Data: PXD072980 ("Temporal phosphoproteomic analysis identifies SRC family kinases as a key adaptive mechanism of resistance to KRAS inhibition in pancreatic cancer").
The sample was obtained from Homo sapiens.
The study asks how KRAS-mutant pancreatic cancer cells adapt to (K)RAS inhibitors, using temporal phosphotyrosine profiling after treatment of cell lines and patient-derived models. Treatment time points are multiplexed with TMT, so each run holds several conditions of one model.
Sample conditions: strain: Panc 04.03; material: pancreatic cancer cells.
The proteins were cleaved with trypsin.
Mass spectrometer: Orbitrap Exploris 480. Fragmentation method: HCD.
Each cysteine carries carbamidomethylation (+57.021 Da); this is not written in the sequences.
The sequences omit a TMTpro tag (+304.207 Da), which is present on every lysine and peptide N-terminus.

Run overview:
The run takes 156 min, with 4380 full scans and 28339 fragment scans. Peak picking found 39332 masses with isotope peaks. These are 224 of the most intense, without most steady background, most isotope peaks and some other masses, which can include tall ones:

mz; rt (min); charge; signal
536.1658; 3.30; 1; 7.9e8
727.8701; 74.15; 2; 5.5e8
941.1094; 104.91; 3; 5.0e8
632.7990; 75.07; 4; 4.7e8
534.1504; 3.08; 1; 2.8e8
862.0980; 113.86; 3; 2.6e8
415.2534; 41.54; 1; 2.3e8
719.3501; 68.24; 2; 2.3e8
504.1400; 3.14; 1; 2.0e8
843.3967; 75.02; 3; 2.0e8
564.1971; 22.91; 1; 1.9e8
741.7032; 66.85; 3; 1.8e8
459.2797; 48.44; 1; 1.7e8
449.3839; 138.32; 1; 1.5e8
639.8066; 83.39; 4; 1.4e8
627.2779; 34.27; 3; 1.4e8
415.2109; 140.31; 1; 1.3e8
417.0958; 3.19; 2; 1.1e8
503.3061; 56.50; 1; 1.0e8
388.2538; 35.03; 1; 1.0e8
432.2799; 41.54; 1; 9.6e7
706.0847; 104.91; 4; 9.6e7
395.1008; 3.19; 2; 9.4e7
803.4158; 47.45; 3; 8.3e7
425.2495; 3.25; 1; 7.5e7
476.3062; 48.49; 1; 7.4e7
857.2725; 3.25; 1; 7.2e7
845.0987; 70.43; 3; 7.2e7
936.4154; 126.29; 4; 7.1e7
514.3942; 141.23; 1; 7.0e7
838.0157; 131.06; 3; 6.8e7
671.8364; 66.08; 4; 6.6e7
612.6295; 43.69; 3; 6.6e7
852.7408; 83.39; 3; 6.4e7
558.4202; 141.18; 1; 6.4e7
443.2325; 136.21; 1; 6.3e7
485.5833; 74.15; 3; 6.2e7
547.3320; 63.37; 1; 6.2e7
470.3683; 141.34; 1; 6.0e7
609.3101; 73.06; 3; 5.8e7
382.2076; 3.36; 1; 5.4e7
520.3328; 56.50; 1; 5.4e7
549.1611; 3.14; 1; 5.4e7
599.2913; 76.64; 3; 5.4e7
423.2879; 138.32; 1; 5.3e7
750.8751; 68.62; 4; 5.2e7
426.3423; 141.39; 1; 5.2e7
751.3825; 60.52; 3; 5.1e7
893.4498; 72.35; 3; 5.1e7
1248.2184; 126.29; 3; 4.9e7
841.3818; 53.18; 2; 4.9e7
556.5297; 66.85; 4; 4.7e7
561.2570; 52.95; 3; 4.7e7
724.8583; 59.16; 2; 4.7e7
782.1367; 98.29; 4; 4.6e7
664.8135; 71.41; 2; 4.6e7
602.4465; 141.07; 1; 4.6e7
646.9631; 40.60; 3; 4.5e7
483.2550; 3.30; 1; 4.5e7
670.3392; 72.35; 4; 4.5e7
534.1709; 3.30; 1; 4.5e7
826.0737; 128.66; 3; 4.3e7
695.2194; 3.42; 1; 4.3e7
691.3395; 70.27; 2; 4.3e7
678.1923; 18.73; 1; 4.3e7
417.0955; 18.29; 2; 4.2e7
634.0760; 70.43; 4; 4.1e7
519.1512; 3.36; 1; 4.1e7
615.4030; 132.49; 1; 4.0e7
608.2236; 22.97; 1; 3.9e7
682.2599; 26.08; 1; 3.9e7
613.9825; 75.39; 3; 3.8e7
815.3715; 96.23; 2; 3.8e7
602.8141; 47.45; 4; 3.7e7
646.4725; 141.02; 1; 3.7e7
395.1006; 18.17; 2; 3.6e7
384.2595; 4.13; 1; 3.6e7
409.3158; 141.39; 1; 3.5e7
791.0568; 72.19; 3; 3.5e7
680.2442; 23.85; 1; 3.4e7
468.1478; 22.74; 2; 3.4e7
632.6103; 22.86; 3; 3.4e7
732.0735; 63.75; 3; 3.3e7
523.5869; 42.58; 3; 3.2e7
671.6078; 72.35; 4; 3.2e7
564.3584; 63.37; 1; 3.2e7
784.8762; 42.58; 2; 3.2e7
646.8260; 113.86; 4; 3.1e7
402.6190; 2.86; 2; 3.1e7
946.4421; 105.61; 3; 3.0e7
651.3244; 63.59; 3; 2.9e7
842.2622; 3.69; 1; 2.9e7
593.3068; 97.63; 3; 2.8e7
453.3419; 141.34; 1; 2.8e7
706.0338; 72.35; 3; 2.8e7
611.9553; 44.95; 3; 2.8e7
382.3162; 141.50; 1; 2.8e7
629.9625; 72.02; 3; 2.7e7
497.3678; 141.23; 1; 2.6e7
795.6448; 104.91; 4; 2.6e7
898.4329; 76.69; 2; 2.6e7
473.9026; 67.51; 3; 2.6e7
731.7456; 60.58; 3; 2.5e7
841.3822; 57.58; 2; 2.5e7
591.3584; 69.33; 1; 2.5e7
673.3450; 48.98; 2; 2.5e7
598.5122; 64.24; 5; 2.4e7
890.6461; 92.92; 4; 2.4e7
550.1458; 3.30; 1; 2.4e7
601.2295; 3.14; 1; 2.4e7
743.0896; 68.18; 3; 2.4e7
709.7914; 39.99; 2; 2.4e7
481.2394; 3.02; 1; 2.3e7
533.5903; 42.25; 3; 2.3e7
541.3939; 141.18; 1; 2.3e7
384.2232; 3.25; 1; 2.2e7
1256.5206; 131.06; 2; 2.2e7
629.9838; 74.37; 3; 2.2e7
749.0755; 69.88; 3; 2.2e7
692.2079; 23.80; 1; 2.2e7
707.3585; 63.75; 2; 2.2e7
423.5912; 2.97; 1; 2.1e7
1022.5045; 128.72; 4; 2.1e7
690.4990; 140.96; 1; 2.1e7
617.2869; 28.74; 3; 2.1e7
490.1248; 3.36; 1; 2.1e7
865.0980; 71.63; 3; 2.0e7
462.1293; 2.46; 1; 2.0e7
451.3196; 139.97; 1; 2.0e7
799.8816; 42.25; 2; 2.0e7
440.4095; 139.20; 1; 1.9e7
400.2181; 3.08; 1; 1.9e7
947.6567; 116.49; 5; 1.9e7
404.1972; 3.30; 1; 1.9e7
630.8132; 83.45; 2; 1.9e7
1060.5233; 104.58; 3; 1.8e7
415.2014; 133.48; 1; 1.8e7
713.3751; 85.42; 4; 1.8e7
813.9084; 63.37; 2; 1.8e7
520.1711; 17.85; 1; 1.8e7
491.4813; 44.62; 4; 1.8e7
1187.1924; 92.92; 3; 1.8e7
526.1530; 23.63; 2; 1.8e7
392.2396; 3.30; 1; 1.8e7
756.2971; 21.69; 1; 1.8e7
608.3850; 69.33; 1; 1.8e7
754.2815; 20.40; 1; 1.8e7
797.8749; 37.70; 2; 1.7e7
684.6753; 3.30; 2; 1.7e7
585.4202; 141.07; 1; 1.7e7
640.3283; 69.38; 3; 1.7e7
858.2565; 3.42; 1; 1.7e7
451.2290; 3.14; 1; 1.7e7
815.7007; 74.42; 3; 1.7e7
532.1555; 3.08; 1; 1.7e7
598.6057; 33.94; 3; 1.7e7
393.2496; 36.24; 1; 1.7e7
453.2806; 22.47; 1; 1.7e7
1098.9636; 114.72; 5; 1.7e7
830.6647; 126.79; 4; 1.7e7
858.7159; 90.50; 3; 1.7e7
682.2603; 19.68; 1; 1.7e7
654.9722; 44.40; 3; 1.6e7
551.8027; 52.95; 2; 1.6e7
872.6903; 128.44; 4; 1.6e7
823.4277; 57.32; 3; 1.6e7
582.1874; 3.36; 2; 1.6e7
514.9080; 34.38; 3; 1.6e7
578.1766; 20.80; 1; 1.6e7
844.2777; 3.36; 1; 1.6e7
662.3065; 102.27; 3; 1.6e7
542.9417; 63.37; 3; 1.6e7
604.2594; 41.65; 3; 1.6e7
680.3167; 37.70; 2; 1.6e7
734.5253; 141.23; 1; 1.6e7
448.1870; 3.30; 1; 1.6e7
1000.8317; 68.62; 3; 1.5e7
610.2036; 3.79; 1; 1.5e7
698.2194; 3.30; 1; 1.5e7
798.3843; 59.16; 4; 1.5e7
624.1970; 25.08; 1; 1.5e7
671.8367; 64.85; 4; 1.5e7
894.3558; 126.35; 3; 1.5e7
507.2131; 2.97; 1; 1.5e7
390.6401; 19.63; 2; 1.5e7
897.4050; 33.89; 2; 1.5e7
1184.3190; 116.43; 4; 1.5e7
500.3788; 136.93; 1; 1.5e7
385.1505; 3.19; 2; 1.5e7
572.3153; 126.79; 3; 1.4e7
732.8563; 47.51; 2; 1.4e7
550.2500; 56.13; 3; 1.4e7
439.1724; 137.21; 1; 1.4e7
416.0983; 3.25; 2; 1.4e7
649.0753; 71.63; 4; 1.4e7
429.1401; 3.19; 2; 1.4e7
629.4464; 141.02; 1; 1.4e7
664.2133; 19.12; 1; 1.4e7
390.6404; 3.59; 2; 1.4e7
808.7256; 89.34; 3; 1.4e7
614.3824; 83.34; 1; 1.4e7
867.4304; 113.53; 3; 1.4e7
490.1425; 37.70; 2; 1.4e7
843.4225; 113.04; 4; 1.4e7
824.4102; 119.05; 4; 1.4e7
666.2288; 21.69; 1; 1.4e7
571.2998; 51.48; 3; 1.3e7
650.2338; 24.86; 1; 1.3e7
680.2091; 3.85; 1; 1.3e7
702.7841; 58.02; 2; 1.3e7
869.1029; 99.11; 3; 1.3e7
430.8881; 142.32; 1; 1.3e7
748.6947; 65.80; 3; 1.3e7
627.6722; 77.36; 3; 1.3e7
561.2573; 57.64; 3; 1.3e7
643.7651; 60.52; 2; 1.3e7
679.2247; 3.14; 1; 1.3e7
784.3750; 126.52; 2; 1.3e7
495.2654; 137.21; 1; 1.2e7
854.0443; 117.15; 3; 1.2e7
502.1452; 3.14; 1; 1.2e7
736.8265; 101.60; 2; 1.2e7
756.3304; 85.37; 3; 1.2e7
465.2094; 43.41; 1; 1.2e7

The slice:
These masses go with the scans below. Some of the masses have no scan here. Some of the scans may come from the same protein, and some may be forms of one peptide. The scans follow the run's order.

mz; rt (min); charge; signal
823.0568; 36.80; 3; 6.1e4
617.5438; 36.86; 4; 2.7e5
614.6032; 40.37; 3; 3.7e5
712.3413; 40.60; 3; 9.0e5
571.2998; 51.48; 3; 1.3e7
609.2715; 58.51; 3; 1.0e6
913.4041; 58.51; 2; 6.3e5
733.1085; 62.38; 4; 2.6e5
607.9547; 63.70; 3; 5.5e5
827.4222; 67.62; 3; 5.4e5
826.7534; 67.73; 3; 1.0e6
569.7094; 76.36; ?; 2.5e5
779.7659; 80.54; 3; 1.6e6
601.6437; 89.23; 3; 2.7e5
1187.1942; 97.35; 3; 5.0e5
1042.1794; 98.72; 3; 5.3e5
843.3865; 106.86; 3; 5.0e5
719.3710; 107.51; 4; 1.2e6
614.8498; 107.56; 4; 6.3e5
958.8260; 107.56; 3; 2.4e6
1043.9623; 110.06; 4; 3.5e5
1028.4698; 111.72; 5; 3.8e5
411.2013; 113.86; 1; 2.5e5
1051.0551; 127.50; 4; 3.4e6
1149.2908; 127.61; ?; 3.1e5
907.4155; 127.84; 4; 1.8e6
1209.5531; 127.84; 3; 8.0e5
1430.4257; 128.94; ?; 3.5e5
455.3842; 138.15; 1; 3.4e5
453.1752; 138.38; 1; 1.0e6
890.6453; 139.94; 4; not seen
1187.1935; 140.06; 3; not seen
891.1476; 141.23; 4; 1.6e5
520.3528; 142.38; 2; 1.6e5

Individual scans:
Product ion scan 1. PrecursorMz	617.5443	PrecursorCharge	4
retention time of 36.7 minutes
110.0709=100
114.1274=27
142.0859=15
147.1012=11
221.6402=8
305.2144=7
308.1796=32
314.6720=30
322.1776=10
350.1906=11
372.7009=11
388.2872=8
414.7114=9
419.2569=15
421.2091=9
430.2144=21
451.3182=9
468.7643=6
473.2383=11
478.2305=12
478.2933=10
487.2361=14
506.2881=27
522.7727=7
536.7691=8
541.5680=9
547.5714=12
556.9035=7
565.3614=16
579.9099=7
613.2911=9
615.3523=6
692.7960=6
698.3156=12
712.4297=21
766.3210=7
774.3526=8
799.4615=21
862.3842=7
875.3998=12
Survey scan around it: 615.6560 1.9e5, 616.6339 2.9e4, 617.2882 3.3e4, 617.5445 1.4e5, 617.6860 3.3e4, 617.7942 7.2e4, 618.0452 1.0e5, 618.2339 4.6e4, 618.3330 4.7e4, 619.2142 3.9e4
Peak assignments:
451.32: y1 +K
565.36: y2 +N
712.43: y3 +F
799.46: y4 +S
468.76: y5++ +H
698.32: y8++ +SY(+79.97)E
862.38: y11++ +DNV
419.26: b1 +N
506.29: b2 +S
322.18: b3++ +H
372.70: b4++ +T
430.21: b5++ +D
487.24: b6++ +N
536.77: b7++ +V
766.32: b10++ +SY(+79.97)E
556.90: b11+++ +H
421.21: b5-H2O++
478.23: b6-H2O++
692.80: b9-H2O++
478.29: a2
615.35: a3
613.29: precursor-NH3++++
110.07: imm(H)
305.21: cleaved tag
Possible identities:
#1 NSHTDNVSY(+79.97)EHSFNK | confident
From: Adhesion G-protein coupled receptor G6 (ADGRG6, Q86SQ4)

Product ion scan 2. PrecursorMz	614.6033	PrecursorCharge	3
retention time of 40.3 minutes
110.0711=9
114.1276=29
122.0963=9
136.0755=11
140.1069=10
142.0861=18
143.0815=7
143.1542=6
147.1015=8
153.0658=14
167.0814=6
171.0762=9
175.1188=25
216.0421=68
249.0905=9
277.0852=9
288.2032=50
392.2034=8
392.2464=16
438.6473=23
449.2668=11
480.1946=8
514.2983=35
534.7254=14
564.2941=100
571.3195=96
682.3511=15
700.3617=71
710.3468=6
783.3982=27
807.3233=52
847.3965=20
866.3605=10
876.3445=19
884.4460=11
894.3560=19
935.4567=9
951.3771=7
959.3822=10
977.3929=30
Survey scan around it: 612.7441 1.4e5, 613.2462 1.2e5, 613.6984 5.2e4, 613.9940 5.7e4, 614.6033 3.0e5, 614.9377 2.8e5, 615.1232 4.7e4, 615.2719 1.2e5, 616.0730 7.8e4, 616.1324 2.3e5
Peak assignments:
175.12: y1 +R
288.20: y2 +L
514.30: y4 +PE
571.32: y5 +G
700.36: y6 +E
847.40: y7 +M(+15.99)
392.25: b1 +S
449.27: b2 +G
564.29: b3 +D
807.32: b4 +Y(+79.97)
894.36: b5 +S
682.35: y6-H2O
783.40: y7-CH4SO
884.45: y8-CH4SO
876.34: b5-H2O
977.39: b6-H2O
866.36: a5
249.09: internal TM(+15.99)
277.09: internal M(+15.99)E
136.08: imm(Y)
216.04: imm(Y(ph))
Possible identities:
#1 SGDY(+79.97)STM(+15.99)EGPELR | confident
From: Rho GTPase-activating protein 39 (ARHGAP39, Q9C0H5)

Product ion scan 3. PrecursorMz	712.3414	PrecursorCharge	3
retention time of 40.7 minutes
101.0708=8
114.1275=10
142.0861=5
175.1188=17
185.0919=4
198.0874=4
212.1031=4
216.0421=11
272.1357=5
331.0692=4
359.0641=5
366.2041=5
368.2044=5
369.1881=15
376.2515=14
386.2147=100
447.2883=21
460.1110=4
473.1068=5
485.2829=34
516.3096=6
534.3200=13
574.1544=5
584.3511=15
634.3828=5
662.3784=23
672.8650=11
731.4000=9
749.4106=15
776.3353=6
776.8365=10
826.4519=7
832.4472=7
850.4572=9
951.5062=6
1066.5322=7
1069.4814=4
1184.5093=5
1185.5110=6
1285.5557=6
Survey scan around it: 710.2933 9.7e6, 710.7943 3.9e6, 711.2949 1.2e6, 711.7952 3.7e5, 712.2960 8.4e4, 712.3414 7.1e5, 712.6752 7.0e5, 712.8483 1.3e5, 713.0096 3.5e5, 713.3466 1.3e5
Peak assignments:
175.12: y1 +R
386.21: y3 +PN
485.28: y4 +V
584.35: y5 +V
826.45: y7 +NQ
1069.48: y8 +Y(+79.97)
1184.51: y9 +D
1285.56: y10 +T
376.25: b1 +A
447.29: b2 +A
534.32: b3 +S
662.38: b4 +Q
749.41: b5 +S
850.46: b6 +T
951.51: b7 +T
1066.53: b8 +D
272.14: y2-NH3
368.20: y3-H2O
369.19: y3-NH3
516.31: b3-H2O
731.40: b5-H2O
832.45: b6-H2O
634.38: a4
212.10: internal PN
331.07: internal DY(+79.97)-CO
359.06: internal DY(+79.97)
460.11: internal TDY(+79.97)
473.11: internal DY(+79.97)N
574.15: internal TDY(+79.97)N
101.07: imm(Q)
216.04: imm(Y(ph))
1185.51: y9 M+1
Possible identities:
#1 AASQSTTDY(+79.97)NQVVPNR | confident
From: Rho GTPase-activating protein 21 (ARHGAP21, Q5T5U3)

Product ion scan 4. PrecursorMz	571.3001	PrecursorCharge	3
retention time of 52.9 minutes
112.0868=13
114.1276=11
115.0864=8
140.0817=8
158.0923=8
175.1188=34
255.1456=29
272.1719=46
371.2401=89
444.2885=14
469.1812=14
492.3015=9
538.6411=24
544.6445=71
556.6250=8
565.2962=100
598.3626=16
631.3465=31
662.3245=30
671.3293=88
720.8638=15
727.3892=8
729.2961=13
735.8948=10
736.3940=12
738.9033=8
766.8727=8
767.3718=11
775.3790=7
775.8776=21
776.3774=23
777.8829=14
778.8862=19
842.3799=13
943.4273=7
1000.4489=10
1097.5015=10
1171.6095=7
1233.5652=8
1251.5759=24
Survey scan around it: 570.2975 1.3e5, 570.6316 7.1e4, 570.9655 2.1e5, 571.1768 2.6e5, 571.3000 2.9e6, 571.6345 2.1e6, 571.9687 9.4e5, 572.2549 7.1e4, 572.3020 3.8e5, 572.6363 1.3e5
Peak assignments:
175.12: y1 +R
272.17: y2 +P
371.24: y3 +V
729.30: y5 +Y(+79.97)D
842.38: y6 +L
943.43: y7 +T
1000.45: y8 +G
1097.50: y9 +P
1251.58: y11 +PG
492.30: b7++
671.33: b9++ +Y(+79.97)D
720.86: b10++ +V
158.09: y1-NH3
255.15: y2-NH3
1233.57: y11-H2O
598.36: b3-NH3
662.32: b9-H2O++
538.64: precursor-H3PO4+++
565.30: precursor-H2O+++
112.09: imm(R-NH3)
Possible identities:
#1 RPGPGTLY(+79.97)DVPR | confident
From: Breast cancer anti-estrogen resistance protein 1 (BCAR1, P56945)

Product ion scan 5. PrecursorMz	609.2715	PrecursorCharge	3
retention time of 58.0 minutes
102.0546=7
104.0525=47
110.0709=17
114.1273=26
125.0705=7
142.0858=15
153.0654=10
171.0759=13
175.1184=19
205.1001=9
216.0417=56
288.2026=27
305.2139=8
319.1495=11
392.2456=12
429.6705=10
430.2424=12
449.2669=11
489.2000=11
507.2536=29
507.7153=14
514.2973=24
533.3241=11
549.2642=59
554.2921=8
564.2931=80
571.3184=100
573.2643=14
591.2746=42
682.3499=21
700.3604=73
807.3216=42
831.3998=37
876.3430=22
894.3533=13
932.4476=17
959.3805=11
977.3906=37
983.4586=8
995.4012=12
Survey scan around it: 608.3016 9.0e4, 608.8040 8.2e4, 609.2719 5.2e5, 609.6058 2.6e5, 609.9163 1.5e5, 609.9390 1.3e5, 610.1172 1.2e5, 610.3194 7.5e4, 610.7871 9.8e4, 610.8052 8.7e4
Against scan 2, this peptide measures about 16.00 Da lighter. Shared peaks include scan 2's b3, b4, b5, y1, y2, y4, y5 and y6. Moved by the same mass: scan 2's y7 to 831.40.
Peak assignments:
175.12: y1 +R
288.20: y2 +L
514.30: y4 +PE
571.32: y5 +G
700.36: y6 +E
831.40: y7 +M
932.45: y8 +T
392.25: b1 +S
449.27: b2 +G
564.29: b3 +D
807.32: b4 +Y(+79.97)
894.35: b5 +S
995.40: b6 +T
554.29: y5-NH3
682.35: y6-H2O
876.34: b5-H2O
977.39: b6-H2O
102.05: imm(E)
104.05: imm(M)
216.04: imm(Y(ph))
305.21: cleaved tag
Possible identities:
#1 SGDY(+79.97)STMEGPELR | confident
From: Rho GTPase-activating protein 39 (ARHGAP39, Q9C0H5)

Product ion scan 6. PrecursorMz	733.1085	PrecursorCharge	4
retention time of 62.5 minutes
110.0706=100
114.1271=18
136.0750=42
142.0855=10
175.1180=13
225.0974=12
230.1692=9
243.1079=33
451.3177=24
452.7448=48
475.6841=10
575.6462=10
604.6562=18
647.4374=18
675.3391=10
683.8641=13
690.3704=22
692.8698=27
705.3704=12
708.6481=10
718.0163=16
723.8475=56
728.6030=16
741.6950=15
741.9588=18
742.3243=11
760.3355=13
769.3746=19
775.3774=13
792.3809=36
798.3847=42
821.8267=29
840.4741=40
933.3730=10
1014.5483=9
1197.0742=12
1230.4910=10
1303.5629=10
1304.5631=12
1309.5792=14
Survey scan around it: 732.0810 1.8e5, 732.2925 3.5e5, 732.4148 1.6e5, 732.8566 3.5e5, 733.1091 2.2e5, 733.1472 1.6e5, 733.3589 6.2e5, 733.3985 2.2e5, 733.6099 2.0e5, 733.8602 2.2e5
Peak assignments:
243.11: y2 +HS
575.65: b9+++
604.66: b10+++ +S
718.02: b12+++ +PY(+79.97)
741.70: b13+++ +A
775.38: b14+++ +T
225.10: y2-H2O
1197.07: b15-H2O++
728.60: precursor-H2O++++
110.07: imm(H)
136.08: imm(Y)
Possible identities:
#1 LKEESRDEESPY(+79.97)ATSLYHS | possible
#2 LKEESRDEESPYATSLY(+79.97)HS | unlikely
Too few site-determining ions to place the modification firmly.
From: LysM and putative peptidoglycan-binding domain-containing protein 2 (LYSMD2, Q8IV50), if the peptide is right

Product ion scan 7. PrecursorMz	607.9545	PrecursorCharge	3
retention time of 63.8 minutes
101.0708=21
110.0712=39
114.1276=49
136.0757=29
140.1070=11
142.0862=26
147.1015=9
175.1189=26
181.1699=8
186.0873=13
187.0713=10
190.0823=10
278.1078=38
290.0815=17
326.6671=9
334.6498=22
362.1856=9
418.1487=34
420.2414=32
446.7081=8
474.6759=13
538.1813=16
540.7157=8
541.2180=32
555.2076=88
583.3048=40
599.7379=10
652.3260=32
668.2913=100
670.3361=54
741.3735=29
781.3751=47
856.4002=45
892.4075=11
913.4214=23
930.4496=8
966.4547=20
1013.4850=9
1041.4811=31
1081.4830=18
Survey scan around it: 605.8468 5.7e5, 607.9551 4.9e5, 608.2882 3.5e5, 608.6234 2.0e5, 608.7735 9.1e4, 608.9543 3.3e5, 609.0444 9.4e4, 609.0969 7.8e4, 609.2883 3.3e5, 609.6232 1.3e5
Peak assignments:
175.12: y1 +R
418.15: y2 +Y(+79.97)
555.21: y3 +H
278.11: y3++
668.29: y4 +L
334.65: y4++
781.38: y5 +L
966.45: y7 +GQ
1081.48: y8 +D
420.24: b1 +D
583.30: b2 +Y
670.34: b3 +S
741.37: b4 +A
856.40: b5 +D
913.42: b6 +G
1041.48: b7 +Q
538.18: y3-NH3
892.41: y6-NH3
446.71: y6-NH3++
652.33: b3-H2O
1013.49: a7
186.09: internal GQ
187.07: internal AD
101.07: imm(Q)
110.07: imm(H)
136.08: imm(Y)
Possible identities:
#1 DYSADGQLLHY(+79.97)R | confident
From: Rho GTPase-activating protein 39 (ARHGAP39, Q9C0H5)

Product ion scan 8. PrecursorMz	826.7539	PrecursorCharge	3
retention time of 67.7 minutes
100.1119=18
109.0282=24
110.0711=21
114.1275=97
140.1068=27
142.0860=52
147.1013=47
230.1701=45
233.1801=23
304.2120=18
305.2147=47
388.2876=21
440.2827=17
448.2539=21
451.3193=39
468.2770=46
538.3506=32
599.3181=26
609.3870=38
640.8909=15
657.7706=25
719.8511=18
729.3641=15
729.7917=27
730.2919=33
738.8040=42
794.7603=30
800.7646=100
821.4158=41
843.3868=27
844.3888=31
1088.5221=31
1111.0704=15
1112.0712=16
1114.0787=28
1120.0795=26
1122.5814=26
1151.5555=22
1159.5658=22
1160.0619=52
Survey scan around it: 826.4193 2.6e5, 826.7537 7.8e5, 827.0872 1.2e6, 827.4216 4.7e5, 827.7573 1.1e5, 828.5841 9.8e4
Peak assignments:
451.32: y1 +K
538.35: y2 +S
609.39: y3 +A
468.28: b1 +Y
599.32: b2 +M
843.39: b4 +ED
440.28: a1
305.21: cleaved tag
Possible identities:
#1 YMEDSTY(+79.97)YKASK | possible
#2 YMEDSTYY(+79.97)KASK | unlikely
#3 YMEDS(+79.97)TYYKASK | unlikely
#4 YMEDST(+79.97)YYKASK | unlikely
Too few site-determining ions to place the modification firmly.
From: Focal adhesion kinase 1 (PTK2, Q05397)

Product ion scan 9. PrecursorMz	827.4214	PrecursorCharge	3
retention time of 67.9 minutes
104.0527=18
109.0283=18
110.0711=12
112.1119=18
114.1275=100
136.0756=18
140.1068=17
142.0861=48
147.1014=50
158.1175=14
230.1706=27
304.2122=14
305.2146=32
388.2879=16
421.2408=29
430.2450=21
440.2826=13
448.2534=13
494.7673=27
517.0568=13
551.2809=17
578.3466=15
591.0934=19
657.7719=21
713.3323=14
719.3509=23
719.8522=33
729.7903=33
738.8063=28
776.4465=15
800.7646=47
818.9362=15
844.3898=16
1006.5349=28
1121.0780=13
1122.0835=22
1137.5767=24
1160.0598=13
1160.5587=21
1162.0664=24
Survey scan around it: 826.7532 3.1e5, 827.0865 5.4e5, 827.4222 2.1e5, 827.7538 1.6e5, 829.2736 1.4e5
Peak assignments:
440.28: a1
104.05: imm(M)
136.08: imm(Y)
305.21: cleaved tag
Possible identities:
#1 YMEDSTYY(+79.97)KASK at M+2 | unlikely
#2 YMEDSTY(+79.97)YKASK at M+2 | unlikely
Too few site-determining ions to place the modification firmly.
From: Focal adhesion kinase 1 (PTK2, Q05397), if the peptide is right

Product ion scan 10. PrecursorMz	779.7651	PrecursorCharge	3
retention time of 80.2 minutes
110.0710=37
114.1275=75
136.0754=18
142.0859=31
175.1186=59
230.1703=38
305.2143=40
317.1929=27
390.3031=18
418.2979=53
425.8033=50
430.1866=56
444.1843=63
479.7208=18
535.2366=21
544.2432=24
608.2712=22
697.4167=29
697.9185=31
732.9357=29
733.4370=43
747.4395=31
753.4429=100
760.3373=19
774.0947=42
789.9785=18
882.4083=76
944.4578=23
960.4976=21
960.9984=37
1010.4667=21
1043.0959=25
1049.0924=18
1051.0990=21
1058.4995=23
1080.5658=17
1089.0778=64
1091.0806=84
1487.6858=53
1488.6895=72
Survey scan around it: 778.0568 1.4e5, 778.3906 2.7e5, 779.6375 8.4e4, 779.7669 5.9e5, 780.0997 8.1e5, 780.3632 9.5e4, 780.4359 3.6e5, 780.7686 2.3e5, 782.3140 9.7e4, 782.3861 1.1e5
Peak assignments: nothing assigned
Possible identities: no reliable match

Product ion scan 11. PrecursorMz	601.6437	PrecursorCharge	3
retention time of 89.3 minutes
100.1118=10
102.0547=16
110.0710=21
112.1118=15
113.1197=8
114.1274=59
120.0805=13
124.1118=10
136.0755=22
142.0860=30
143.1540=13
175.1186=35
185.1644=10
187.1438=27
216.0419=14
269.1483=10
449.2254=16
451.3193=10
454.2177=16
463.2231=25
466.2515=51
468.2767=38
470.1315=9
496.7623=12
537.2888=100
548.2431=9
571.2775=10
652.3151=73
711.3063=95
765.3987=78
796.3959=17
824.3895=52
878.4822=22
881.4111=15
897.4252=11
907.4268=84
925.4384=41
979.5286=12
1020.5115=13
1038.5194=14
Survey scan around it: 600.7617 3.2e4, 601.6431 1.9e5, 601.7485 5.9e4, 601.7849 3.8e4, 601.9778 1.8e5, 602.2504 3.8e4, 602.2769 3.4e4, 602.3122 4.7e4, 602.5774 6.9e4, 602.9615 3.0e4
Peak assignments:
175.12: y1 +R
466.25: y4 +PGH
537.29: y5 +A
269.15: y5++
652.32: y6 +D
765.40: y7 +I
878.48: y8 +I
979.53: y9 +T
548.24: b1 +Y(+79.97)
711.31: b2 +Y
824.39: b3 +I
925.44: b4 +T
1038.52: b5 +I
449.23: y4-NH3
907.43: b4-H2O
1020.51: b5-H2O
796.40: a3
110.07: imm(H)
136.08: imm(Y)
216.04: imm(Y(ph))
Possible identities:
#1 Y(+79.97)YITIIDAPGHR | likely
#2 YY(+79.97)ITIIDAPGHR | unlikely
Too few site-determining ions to place the modification firmly.
From: Elongation factor 1-alpha 2 (EEF1A2, Q05639)

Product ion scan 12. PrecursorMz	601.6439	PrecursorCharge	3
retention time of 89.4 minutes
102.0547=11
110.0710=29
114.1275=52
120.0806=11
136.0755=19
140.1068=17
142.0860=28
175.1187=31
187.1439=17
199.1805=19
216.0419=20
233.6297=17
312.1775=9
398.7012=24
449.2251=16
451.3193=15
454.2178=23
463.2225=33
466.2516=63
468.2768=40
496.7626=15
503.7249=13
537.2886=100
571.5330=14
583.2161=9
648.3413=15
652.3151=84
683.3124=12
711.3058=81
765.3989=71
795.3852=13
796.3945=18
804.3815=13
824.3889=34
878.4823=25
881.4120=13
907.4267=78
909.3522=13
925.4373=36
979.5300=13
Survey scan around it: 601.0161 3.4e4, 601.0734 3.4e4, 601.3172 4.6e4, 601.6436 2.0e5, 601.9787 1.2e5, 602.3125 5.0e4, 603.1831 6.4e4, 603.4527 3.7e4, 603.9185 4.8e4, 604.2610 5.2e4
Peak assignments:
175.12: y1 +R
312.18: y2 +H
466.25: y4 +PG
233.63: y4++
537.29: y5 +A
652.32: y6 +D
765.40: y7 +I
878.48: y8 +I
979.53: y9 +T
468.28: b1 +Y
711.31: b2 +Y(+79.97)
824.39: b3 +I
925.44: b4 +T
449.23: y4-NH3
907.43: b4-H2O
683.31: a2
796.39: a3
110.07: imm(H)
136.08: imm(Y)
216.04: imm(Y(ph))
Possible identities:
#1 YY(+79.97)ITIIDAPGHR | confident
From: Elongation factor 1-alpha 2 (EEF1A2, Q05639)

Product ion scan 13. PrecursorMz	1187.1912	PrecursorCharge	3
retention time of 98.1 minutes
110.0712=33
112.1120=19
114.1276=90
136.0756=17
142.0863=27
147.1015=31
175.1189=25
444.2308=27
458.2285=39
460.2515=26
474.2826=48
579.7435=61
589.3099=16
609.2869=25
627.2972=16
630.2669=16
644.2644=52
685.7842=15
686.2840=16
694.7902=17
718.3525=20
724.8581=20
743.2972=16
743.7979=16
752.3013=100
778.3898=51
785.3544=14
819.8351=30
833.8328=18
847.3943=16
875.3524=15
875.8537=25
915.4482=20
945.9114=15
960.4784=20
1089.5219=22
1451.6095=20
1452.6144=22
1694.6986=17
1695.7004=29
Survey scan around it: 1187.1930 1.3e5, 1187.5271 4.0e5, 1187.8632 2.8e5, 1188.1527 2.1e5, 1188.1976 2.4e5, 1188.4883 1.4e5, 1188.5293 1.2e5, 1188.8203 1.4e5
Peak assignments:
175.12: y1 +R
460.25: y4 +PST
875.85: y14++
110.07: imm(H)
136.08: imm(Y)
Possible identities:
#1 THAVSVSETDDYAEIIDEEDTY(+79.97)TMPSTR | unlikely
#2 THAVSVSETDDY(+79.97)AEIIDEEDTYTMPSTR | unlikely
Too few site-determining ions to place the modification firmly.
From: Focal adhesion kinase 1 (PTK2, Q05397), if the peptide is right

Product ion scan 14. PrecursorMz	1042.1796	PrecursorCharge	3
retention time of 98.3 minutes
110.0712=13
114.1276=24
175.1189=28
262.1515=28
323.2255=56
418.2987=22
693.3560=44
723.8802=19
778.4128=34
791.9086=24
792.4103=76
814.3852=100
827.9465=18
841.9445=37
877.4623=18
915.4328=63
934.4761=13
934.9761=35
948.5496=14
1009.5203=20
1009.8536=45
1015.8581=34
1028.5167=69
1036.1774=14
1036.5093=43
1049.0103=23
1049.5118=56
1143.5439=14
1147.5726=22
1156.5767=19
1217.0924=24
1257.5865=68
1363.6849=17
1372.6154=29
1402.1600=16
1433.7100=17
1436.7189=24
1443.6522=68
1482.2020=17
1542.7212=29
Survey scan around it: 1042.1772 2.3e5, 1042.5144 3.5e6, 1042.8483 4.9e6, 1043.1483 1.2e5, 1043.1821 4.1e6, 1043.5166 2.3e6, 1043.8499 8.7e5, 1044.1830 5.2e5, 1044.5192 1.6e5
Peak assignments:
175.12: y1 +R
1257.59: y10
1372.62: y11 +D
934.48: b10++
1402.16: b18-H2O++
1009.52: precursor-H3PO4+++
1036.18: precursor-H2O+++
1036.51: precursor-NH3+++
1009.85: precursor-H3PO4+++ M+1
Possible identities:
#1 DFSPKNVIY(+79.97)DDSSQYLIM(+15.99)ER | possible
#2 DFS(+79.97)PKNVIYDDSSQYLIM(+15.99)ER | unlikely
Too few site-determining ions to place the modification firmly.
From: Zinc finger protein 140 (ZNF140, P52738), if the peptide is right

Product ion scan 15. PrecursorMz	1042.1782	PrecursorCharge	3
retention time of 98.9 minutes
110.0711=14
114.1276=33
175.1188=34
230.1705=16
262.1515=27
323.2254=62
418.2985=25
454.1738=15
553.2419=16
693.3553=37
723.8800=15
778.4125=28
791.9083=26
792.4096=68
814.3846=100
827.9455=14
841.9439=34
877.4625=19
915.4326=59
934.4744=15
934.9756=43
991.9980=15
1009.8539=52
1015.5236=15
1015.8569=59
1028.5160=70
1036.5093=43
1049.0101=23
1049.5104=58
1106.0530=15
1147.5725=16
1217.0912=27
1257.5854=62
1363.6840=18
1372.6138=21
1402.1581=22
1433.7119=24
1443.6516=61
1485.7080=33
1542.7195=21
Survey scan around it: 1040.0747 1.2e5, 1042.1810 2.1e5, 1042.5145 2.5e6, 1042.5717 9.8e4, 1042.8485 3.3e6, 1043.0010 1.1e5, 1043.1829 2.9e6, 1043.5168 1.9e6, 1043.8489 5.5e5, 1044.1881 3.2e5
Peak assignments:
175.12: y1 +R
1257.59: y10
1372.61: y11 +D
992.00: b11++
1036.51: precursor-NH3+++
Possible identities:
#1 DFSPKNVIY(+79.97)DDSSQYLIM(+15.99)ER | possible
From: Zinc finger protein 140 (ZNF140, P52738), if the peptide is right

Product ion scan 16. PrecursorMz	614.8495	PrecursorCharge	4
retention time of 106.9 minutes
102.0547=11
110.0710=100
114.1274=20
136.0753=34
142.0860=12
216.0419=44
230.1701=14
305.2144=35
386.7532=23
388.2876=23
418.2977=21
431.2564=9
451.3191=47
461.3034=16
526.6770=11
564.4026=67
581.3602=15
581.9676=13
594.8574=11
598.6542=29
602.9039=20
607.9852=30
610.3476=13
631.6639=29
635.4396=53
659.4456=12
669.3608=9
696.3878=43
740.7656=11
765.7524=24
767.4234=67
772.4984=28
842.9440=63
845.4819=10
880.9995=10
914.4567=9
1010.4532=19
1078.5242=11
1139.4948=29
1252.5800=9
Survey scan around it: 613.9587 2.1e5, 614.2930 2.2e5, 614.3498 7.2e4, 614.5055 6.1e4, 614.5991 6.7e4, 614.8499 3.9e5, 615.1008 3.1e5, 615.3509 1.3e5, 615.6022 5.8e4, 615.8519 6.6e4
Peak assignments:
451.32: y1 +K
564.40: y2 +L
635.44: y3 +A
772.50: y4 +H
386.75: y4++
602.90: y5++ +K
659.45: y6++ +L
845.48: y8++ +Y(+79.97)E
881.00: y9++ +A
418.30: b1 +L
581.36: b2 +Y
696.39: b3 +D
767.42: b4 +A
1010.45: b5 +Y(+79.97)
1139.49: b6 +E
1252.58: b7 +L
842.94: b8++ +K
607.99: b9+++ +H
631.66: b10+++ +A
669.36: b11+++ +L
610.35: precursor-H2O++++
102.05: imm(E)
110.07: imm(H)
136.08: imm(Y)
216.04: imm(Y(ph))
305.21: cleaved tag
Possible identities:
#1 LYDAY(+79.97)ELKHALK | confident
From: Annexin A5 (ANXA5, P08758)

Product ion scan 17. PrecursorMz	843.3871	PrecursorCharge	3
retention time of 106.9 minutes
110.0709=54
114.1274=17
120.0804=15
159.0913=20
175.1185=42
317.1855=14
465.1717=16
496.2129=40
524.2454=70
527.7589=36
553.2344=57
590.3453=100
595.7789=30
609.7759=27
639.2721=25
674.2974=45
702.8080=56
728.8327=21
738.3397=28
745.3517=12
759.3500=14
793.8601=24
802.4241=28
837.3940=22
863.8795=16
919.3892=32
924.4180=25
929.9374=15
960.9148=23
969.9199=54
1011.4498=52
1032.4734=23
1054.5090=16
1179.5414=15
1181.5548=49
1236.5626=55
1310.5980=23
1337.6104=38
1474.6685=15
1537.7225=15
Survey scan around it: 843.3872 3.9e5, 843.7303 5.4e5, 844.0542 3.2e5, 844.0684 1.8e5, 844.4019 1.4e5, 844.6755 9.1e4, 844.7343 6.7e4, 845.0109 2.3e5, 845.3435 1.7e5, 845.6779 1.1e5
Peak assignments:
175.12: y1 +R
524.25: y4 +YGE
639.27: y5 +D
738.34: y6 +V
924.42: y7 +W
1011.45: y8 +S
1181.55: y10 +GL
1310.60: y11 +E
1537.72: y13 +NL
317.19: b3++ +RGD
496.21: b5++ +Y(+79.97)D
553.23: b6++ +N
609.78: b7++ +L
674.30: b8++ +E
702.81: b9++ +G
759.35: b10++ +L
793.86: b11-H2O++
159.09: imm(W)
Possible identities:
#1 RGDY(+79.97)DNLEGLSWVDYGER | confident
From: Solute carrier family 12 member 4 (SLC12A4, Q9UP95)

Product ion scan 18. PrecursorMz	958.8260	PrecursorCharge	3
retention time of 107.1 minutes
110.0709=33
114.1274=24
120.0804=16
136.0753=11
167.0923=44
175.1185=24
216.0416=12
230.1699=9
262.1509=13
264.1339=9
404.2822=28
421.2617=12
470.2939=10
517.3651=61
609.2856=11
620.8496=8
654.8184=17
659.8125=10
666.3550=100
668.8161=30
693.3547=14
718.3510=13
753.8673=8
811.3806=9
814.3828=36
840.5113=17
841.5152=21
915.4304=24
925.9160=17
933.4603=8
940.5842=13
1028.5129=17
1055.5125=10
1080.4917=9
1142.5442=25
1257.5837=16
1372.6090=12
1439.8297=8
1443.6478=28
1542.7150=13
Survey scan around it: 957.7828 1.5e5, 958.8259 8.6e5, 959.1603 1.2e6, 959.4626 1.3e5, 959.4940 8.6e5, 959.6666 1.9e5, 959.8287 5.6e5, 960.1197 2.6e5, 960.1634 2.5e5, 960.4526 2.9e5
Peak assignments:
175.12: y1 +R
666.36: y6
404.28: b1 +V
517.37: b2 +L
840.51: b5 +PPE
609.29: y11-H2O++
136.08: imm(Y)
216.04: imm(Y(ph))
Possible identities:
#1 VLPPEVADGGVVDSGVY(+79.97)AVPPPAER | possible
From: Breast cancer anti-estrogen resistance protein 1 (BCAR1, P56945), if the peptide is right

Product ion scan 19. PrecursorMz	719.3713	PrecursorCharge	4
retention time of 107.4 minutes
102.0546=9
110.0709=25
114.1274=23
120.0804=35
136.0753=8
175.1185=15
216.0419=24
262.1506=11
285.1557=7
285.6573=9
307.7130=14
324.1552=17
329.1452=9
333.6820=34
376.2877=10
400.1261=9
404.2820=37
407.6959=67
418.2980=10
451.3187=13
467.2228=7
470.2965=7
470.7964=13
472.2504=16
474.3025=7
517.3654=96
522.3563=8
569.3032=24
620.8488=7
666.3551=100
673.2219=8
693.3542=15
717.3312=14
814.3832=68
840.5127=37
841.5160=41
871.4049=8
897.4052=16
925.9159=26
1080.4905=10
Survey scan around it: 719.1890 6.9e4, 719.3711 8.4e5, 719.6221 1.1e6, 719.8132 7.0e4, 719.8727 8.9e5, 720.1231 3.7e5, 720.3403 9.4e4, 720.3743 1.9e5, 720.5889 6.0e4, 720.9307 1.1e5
Peak assignments:
175.12: y1 +R
472.25: y4 +PAE
569.30: y5 +P
285.16: y5++
666.36: y6 +P
333.68: y6++
404.28: b1 +V
517.37: b2 +L
840.51: b5 +PPE
376.29: a1
324.16: internal PPE
329.15: internal DGGV
400.13: internal GVY(+79.97)
102.05: imm(E)
136.08: imm(Y)
216.04: imm(Y(ph))
Possible identities:
#1 VLPPEVADGGVVDSGVY(+79.97)AVPPPAER | probable
From: Breast cancer anti-estrogen resistance protein 1 (BCAR1, P56945)

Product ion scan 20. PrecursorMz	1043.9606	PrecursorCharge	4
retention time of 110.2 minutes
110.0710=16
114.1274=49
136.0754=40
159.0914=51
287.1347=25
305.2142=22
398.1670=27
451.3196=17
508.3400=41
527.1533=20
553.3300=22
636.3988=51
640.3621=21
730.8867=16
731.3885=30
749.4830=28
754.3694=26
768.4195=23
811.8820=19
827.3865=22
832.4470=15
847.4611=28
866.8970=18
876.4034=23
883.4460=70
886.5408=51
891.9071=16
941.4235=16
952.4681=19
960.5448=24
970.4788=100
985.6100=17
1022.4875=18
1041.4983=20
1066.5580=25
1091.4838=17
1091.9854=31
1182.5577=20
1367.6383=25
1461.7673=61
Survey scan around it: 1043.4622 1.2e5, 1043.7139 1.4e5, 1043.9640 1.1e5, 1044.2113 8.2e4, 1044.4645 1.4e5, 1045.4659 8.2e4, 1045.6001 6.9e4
Peak assignments:
451.32: y1 +K
508.34: y2 +G
636.40: y3 +Q
749.48: y4 +L
886.54: y5 +H
985.61: y6 +V
941.42: y12++
1091.48: y15++ +GGW
553.33: b2 +FT
640.36: b3 +S
768.42: b4 +Q
883.45: b5 +D
970.48: b6 +S
1182.56: b8 +PD
1367.64: b10 +GQ
866.90: y11-H2O++
952.47: b6-H2O
398.17: internal PDGQ
110.07: imm(H)
136.08: imm(Y)
159.09: imm(W)
305.21: cleaved tag
1091.99: y15++ M+1
Possible identities:
#1 FTSQDSPDGQYENSEGGWMEDY(+79.97)DYVHLQGK at M+2 | likely
#2 FTSQDSPDGQYENSEGGWMEDYDY(+79.97)VHLQGK at M+2 | unlikely
#3 FTSQDSPDGQYEN(+0.98)SEGGWMEDY(+79.97)DYVHLQGK at M+1 | unlikely
From: Breast cancer anti-estrogen resistance protein 1 (BCAR1, P56945)

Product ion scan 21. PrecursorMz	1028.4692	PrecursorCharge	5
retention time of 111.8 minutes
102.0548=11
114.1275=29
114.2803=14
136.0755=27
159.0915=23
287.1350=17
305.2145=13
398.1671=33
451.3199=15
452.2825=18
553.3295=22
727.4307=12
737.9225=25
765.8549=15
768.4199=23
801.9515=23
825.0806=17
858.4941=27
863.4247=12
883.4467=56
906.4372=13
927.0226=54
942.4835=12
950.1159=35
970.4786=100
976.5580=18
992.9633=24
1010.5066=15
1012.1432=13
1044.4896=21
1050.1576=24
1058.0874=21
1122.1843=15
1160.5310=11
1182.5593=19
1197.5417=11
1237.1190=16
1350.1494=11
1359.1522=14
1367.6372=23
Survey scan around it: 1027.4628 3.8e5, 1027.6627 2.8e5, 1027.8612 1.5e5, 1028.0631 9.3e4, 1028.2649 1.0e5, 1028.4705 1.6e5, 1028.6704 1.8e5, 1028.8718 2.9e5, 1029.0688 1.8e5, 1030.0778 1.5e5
Peak assignments:
451.32: y1 +K
727.43: y3 +FE
737.92: y7++
801.95: y8++ +Q
858.49: y9++ +L
927.02: y10++ +H
976.56: y11++ +V
1058.09: y12++ +Y
1237.12: y14++ +Y(+79.97)D
825.08: y14+++
863.42: y15+++ +D
1359.15: y16++ +E
906.44: y16+++
950.12: y17+++ +M
1012.14: y18+++ +W
1050.16: y20+++ +GG
1122.18: y22+++ +SE
452.28: b1 +F
553.33: b2 +T
768.42: b4 +SQ
883.45: b5 +D
970.48: b6 +S
1182.56: b8 +PD
1367.64: b10 +GQ
1350.15: y16-H2O++
942.48: a6
398.17: internal PDGQ
102.05: imm(E)
136.08: imm(Y)
159.09: imm(W)
305.21: cleaved tag
Possible identities:
#1 FTSQDSPDGQYENSEGGWMEDY(+79.97)DYVHLQGKEEFEK at M+1 | likely
#2 FTSQDSPDGQYENSEGGWMEDYDY(+79.97)VHLQGKEEFEK at M+1 | unlikely
Too few site-determining ions to place the modification firmly.
From: Breast cancer anti-estrogen resistance protein 1 (BCAR1, P56945)

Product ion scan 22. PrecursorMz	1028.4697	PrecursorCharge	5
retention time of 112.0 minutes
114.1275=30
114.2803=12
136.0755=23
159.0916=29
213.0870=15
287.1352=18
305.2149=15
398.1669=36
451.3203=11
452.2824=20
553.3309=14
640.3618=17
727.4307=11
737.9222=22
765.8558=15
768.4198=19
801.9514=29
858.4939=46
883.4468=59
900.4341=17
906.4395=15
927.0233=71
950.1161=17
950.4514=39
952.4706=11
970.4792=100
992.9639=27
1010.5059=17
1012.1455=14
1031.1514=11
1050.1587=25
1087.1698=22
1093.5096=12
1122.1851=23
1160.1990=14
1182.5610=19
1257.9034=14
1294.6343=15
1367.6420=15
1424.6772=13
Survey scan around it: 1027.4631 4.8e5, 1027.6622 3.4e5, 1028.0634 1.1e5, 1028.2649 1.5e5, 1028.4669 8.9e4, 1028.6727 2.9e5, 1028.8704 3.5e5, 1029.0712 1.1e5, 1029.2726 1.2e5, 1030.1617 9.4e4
Peak assignments:
451.32: y1 +K
727.43: y3 +FE
737.92: y7++
801.95: y8++ +Q
858.49: y9++ +L
927.02: y10++ +H
1294.63: y15++
906.44: y16+++ +E
1424.68: y17++ +M
950.12: y17+++
1012.15: y18+++ +W
1031.15: y19+++ +G
1050.16: y20+++ +G
1122.19: y22+++ +SE
1160.20: y23+++ +N
452.28: b1 +F
553.33: b2 +T
640.36: b3 +S
768.42: b4 +Q
883.45: b5 +D
970.48: b6 +S
1182.56: b8 +PD
1367.64: b10 +GQ
952.47: b6-H2O
213.09: internal PD
398.17: internal PDGQ
136.08: imm(Y)
159.09: imm(W)
305.21: cleaved tag
950.45: y17+++ M+1
Possible identities:
#1 FTSQDSPDGQYENSEGGWMEDY(+79.97)DYVHLQGKEEFEK at M+1 | possible
#2 FTSQDSPDGQYENSEGGWMEDYDY(+79.97)VHLQGKEEFEK at M+1 | unlikely
Too few site-determining ions to place the modification firmly.
From: Breast cancer anti-estrogen resistance protein 1 (BCAR1, P56945)

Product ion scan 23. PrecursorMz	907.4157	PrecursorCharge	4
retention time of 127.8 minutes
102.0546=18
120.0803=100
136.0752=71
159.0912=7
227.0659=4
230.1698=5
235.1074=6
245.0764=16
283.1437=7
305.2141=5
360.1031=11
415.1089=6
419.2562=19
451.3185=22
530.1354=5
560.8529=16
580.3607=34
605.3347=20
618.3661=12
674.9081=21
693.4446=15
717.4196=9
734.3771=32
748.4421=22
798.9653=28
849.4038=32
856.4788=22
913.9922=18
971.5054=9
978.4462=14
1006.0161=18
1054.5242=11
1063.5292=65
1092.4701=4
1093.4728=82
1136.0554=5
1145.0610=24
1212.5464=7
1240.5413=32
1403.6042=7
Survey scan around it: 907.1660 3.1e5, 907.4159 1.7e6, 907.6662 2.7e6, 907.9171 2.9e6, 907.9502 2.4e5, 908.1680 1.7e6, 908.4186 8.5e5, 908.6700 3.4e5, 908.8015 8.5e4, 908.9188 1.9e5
Peak assignments:
451.32: y1 +K
580.36: y2 +E
693.44: y3 +I
560.85: y7++
618.37: y8++ +D
674.91: y9++ +L
748.44: y10++ +F
798.97: y11++ +T
856.48: y12++ +D
913.99: y13++ +D
971.51: y14++ +D
419.26: b1 +N
605.33: b2 +W
734.38: b3 +E
849.40: b4 +D
978.45: b5 +E
1093.47: b6 +D
1240.54: b7 +F
1403.60: b8 +Y
1006.02: y15-H3PO4++
1063.53: y16-H3PO4++
1145.06: y17-H3PO4++
1212.55: a7
227.07: internal ED-H2O
245.08: internal ED
360.10: internal DED
102.05: imm(E)
120.08: imm(F)
136.08: imm(Y)
159.09: imm(W)
305.21: cleaved tag
Possible identities:
#1 NWEDEDFYDS(+79.97)DDDTFLDRTGLIEK | probable
From: Kanadaptin (SLC4A1AP, Q9BWU0)

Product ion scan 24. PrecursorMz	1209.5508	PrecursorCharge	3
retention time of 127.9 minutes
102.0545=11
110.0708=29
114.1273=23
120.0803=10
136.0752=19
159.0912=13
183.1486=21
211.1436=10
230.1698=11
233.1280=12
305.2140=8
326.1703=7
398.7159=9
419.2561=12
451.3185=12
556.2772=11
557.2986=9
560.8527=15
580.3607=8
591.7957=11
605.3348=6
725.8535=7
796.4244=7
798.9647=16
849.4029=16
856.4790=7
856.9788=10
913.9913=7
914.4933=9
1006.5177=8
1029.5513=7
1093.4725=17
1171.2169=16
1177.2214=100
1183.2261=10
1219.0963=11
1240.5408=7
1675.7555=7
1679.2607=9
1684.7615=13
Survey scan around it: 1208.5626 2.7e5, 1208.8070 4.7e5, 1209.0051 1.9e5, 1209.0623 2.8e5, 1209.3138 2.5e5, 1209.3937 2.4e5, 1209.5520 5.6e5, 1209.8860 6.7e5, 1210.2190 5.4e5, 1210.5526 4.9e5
The same neutral mass as scan 23, in a different charge state and at about the same time. A modification may sit on another residue here, which would move the fragments between the two sites. Recurring here: scan 23's b6, b7, y1, y2, y7++, y11++, y12++ and y13++.
Peak assignments:
451.32: y1 +K
580.36: y2 +E
560.85: y7++
798.96: y11++
856.48: y12++ +D
913.99: y13++ +D
419.26: b1 +N
605.33: b2 +W
849.40: b4 +ED
1093.47: b6 +ED
1240.54: b7 +F
102.05: imm(E)
120.08: imm(F)
136.08: imm(Y)
159.09: imm(W)
305.21: cleaved tag
856.98: y12++ M+1
914.49: y13++ M+1
Possible identities:
#1 NWEDEDFY(+79.97)DSDDDTFLDRTGLIEK | likely
#2 NWEDEDFYDS(+79.97)DDDTFLDRTGLIEK | unlikely
Too few site-determining ions to place the modification firmly.
From: Kanadaptin (SLC4A1AP, Q9BWU0)

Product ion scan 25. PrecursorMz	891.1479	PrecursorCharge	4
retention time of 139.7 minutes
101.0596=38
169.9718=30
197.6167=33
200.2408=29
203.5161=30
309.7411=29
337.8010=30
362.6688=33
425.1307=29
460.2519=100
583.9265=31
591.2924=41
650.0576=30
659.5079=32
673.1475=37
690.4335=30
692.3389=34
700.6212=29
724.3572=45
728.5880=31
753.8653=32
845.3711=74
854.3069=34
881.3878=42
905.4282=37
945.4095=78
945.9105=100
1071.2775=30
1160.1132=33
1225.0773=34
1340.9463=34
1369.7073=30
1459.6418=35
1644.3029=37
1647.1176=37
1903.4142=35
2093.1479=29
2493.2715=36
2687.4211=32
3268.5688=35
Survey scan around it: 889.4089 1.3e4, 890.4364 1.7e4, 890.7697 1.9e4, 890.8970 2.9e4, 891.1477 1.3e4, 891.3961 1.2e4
Peak assignments:
460.25: y4
591.29: y5 +M
692.34: y6 +T
845.37: b12++
945.41: b14++ +AE
945.91: b14++ M+1
Possible identities:
#1 THAVSVSETDDY(+79.97)AEIIDEEDTYTMPSTR at M+2 | possible
From: Focal adhesion kinase 1 (PTK2, Q05397), if the peptide is right

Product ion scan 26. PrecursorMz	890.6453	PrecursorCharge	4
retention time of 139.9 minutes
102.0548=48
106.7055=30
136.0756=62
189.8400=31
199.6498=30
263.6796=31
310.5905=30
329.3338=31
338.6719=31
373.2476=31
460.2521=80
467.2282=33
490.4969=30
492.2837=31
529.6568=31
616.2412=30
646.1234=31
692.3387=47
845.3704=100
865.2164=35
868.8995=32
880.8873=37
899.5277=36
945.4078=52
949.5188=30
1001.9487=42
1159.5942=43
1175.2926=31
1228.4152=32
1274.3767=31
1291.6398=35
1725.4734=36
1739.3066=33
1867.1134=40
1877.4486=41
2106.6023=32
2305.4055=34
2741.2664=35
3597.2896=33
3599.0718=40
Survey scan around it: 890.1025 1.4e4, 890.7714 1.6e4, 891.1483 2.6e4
Peak assignments:
460.25: y4
692.34: y6 +TM
899.53: b6
845.37: b12++
880.89: b13++ +A
945.41: b14++ +E
1001.95: b15++ +I
102.05: imm(E)
136.08: imm(Y)
Possible identities:
#1 THAVSVSETDDY(+79.97)AEIIDEEDTYTMPSTR | probable
From: Focal adhesion kinase 1 (PTK2, Q05397)

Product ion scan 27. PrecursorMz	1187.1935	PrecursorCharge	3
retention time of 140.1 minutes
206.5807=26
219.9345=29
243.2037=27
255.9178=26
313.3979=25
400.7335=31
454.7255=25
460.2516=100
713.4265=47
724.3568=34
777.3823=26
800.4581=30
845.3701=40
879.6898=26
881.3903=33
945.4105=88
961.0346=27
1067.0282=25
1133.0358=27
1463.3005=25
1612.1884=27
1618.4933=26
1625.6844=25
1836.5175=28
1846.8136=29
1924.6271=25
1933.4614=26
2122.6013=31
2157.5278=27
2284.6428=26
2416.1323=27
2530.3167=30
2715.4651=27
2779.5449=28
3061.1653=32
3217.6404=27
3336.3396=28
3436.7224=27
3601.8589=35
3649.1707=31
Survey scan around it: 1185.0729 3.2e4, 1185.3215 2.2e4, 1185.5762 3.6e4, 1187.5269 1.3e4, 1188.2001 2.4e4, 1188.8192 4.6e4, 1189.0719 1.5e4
The same neutral mass as scan 26, at another charge and at about the same time. Recurring here: scan 26's b12++, b14++ and y4.
Peak assignments:
460.25: y4
713.43: b4
800.46: b5 +S
400.73: b5++
845.37: b12++
945.41: b14++ +AE
Possible identities:
#1 THAVSVSETDDY(+79.97)AEIIDEEDTYTMPSTR | possible
From: Focal adhesion kinase 1 (PTK2, Q05397), if the peptide is right

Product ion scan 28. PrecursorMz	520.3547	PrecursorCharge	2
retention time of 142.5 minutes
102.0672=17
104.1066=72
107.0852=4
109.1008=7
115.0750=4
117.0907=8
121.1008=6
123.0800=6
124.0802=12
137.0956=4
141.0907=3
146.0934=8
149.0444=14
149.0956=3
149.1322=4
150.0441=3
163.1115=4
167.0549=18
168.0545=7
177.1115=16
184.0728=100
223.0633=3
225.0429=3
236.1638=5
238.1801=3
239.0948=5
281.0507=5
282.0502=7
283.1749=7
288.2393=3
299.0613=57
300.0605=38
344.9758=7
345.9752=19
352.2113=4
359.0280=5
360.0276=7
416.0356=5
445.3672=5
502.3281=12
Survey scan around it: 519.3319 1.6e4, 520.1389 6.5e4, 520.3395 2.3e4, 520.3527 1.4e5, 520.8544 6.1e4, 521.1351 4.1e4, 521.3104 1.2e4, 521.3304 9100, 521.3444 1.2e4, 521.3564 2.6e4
Peak assignments: nothing assigned
Possible identities: unidentified

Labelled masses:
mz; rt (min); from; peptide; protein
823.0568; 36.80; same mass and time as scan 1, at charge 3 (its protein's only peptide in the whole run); NSHTDNVSY(+79.97)EHSFNK; ADGRG6 (rests on one peptide)
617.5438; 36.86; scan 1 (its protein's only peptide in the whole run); NSHTDNVSY(+79.97)EHSFNK; ADGRG6 (rests on one peptide)
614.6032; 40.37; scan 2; SGDY(+79.97)STM(+15.99)EGPELR; ARHGAP39
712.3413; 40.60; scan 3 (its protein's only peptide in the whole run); AASQSTTDY(+79.97)NQVVPNR; ARHGAP21 (rests on one peptide)
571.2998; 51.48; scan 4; RPGPGTLY(+79.97)DVPR; BCAR1
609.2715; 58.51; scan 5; SGDY(+79.97)STMEGPELR; ARHGAP39
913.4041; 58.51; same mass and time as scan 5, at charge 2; SGDY(+79.97)STMEGPELR; ARHGAP39
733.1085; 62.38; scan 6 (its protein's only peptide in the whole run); LKEESRDEESPY(+79.97)ATSLYHS (only a guess); LYSMD2, if the peptide is right (rests on one peptide)
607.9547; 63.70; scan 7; DYSADGQLLHY(+79.97)R; ARHGAP39
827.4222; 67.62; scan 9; YMEDSTYY(+79.97)KASK at M+2 (only a guess); PTK2, if the peptide is right
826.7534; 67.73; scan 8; YMEDSTY(+79.97)YKASK (site uncertain); PTK2
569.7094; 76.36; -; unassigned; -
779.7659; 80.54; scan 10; unassigned; -
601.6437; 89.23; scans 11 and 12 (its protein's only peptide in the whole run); YY(+79.97)ITIIDAPGHR; EEF1A2 (rests on one peptide)
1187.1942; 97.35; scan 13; THAVSVSETDDYAEIIDEEDTY(+79.97)TMPSTR (only a guess); PTK2, if the peptide is right
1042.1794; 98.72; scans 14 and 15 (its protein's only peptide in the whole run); DFSPKNVIY(+79.97)DDSSQYLIM(+15.99)ER (uncertain); ZNF140, if the peptide is right (rests on one peptide)
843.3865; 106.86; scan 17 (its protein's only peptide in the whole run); RGDY(+79.97)DNLEGLSWVDYGER; SLC12A4 (rests on one peptide)
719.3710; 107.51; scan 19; VLPPEVADGGVVDSGVY(+79.97)AVPPPAER; BCAR1
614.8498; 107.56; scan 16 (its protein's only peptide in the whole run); LYDAY(+79.97)ELKHALK; ANXA5 (rests on one peptide)
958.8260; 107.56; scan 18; VLPPEVADGGVVDSGVY(+79.97)AVPPPAER (uncertain); BCAR1, if the peptide is right
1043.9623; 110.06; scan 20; FTSQDSPDGQYENSEGGWMEDY(+79.97)DYVHLQGK at M+2 (modification uncertain); BCAR1
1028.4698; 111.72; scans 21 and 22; FTSQDSPDGQYENSEGGWMEDY(+79.97)DYVHLQGKEEFEK at M+1 (site uncertain); BCAR1
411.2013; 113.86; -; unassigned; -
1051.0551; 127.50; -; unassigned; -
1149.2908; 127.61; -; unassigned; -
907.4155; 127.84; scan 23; NWEDEDFYDS(+79.97)DDDTFLDRTGLIEK; SLC4A1AP
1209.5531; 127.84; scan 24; NWEDEDFY(+79.97)DSDDDTFLDRTGLIEK (site uncertain); SLC4A1AP
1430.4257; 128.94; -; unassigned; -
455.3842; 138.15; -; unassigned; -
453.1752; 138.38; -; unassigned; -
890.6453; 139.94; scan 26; THAVSVSETDDY(+79.97)AEIIDEEDTYTMPSTR; PTK2
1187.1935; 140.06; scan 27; THAVSVSETDDY(+79.97)AEIIDEEDTYTMPSTR (uncertain); PTK2, if the peptide is right
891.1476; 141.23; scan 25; THAVSVSETDDY(+79.97)AEIIDEEDTYTMPSTR at M+2 (uncertain); PTK2, if the peptide is right
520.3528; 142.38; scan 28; unassigned; -

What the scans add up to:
- Scans 2, 5 and 7: 2 peptides of Rho GTPase-activating protein 39 (ARHGAP39, Q9C0H5). These scans cover residues 188-199 and 445-457 of its 1083 residues.
- Scans 4, 19, 20, 21 and 22: 4 peptides of Breast cancer anti-estrogen resistance protein 1 (BCAR1, P56945). These scans cover residues 380-391, 394-418 and 643-677 of its 870 residues. Scan 18 may belong here too.
- Scans 8 and 26: 2 peptides of Focal adhesion kinase 1 (PTK2, Q05397). These scans cover residues 386-413 and 570-581 of its 1052 residues. Scans 9, 13, 25 and 27 may belong here too.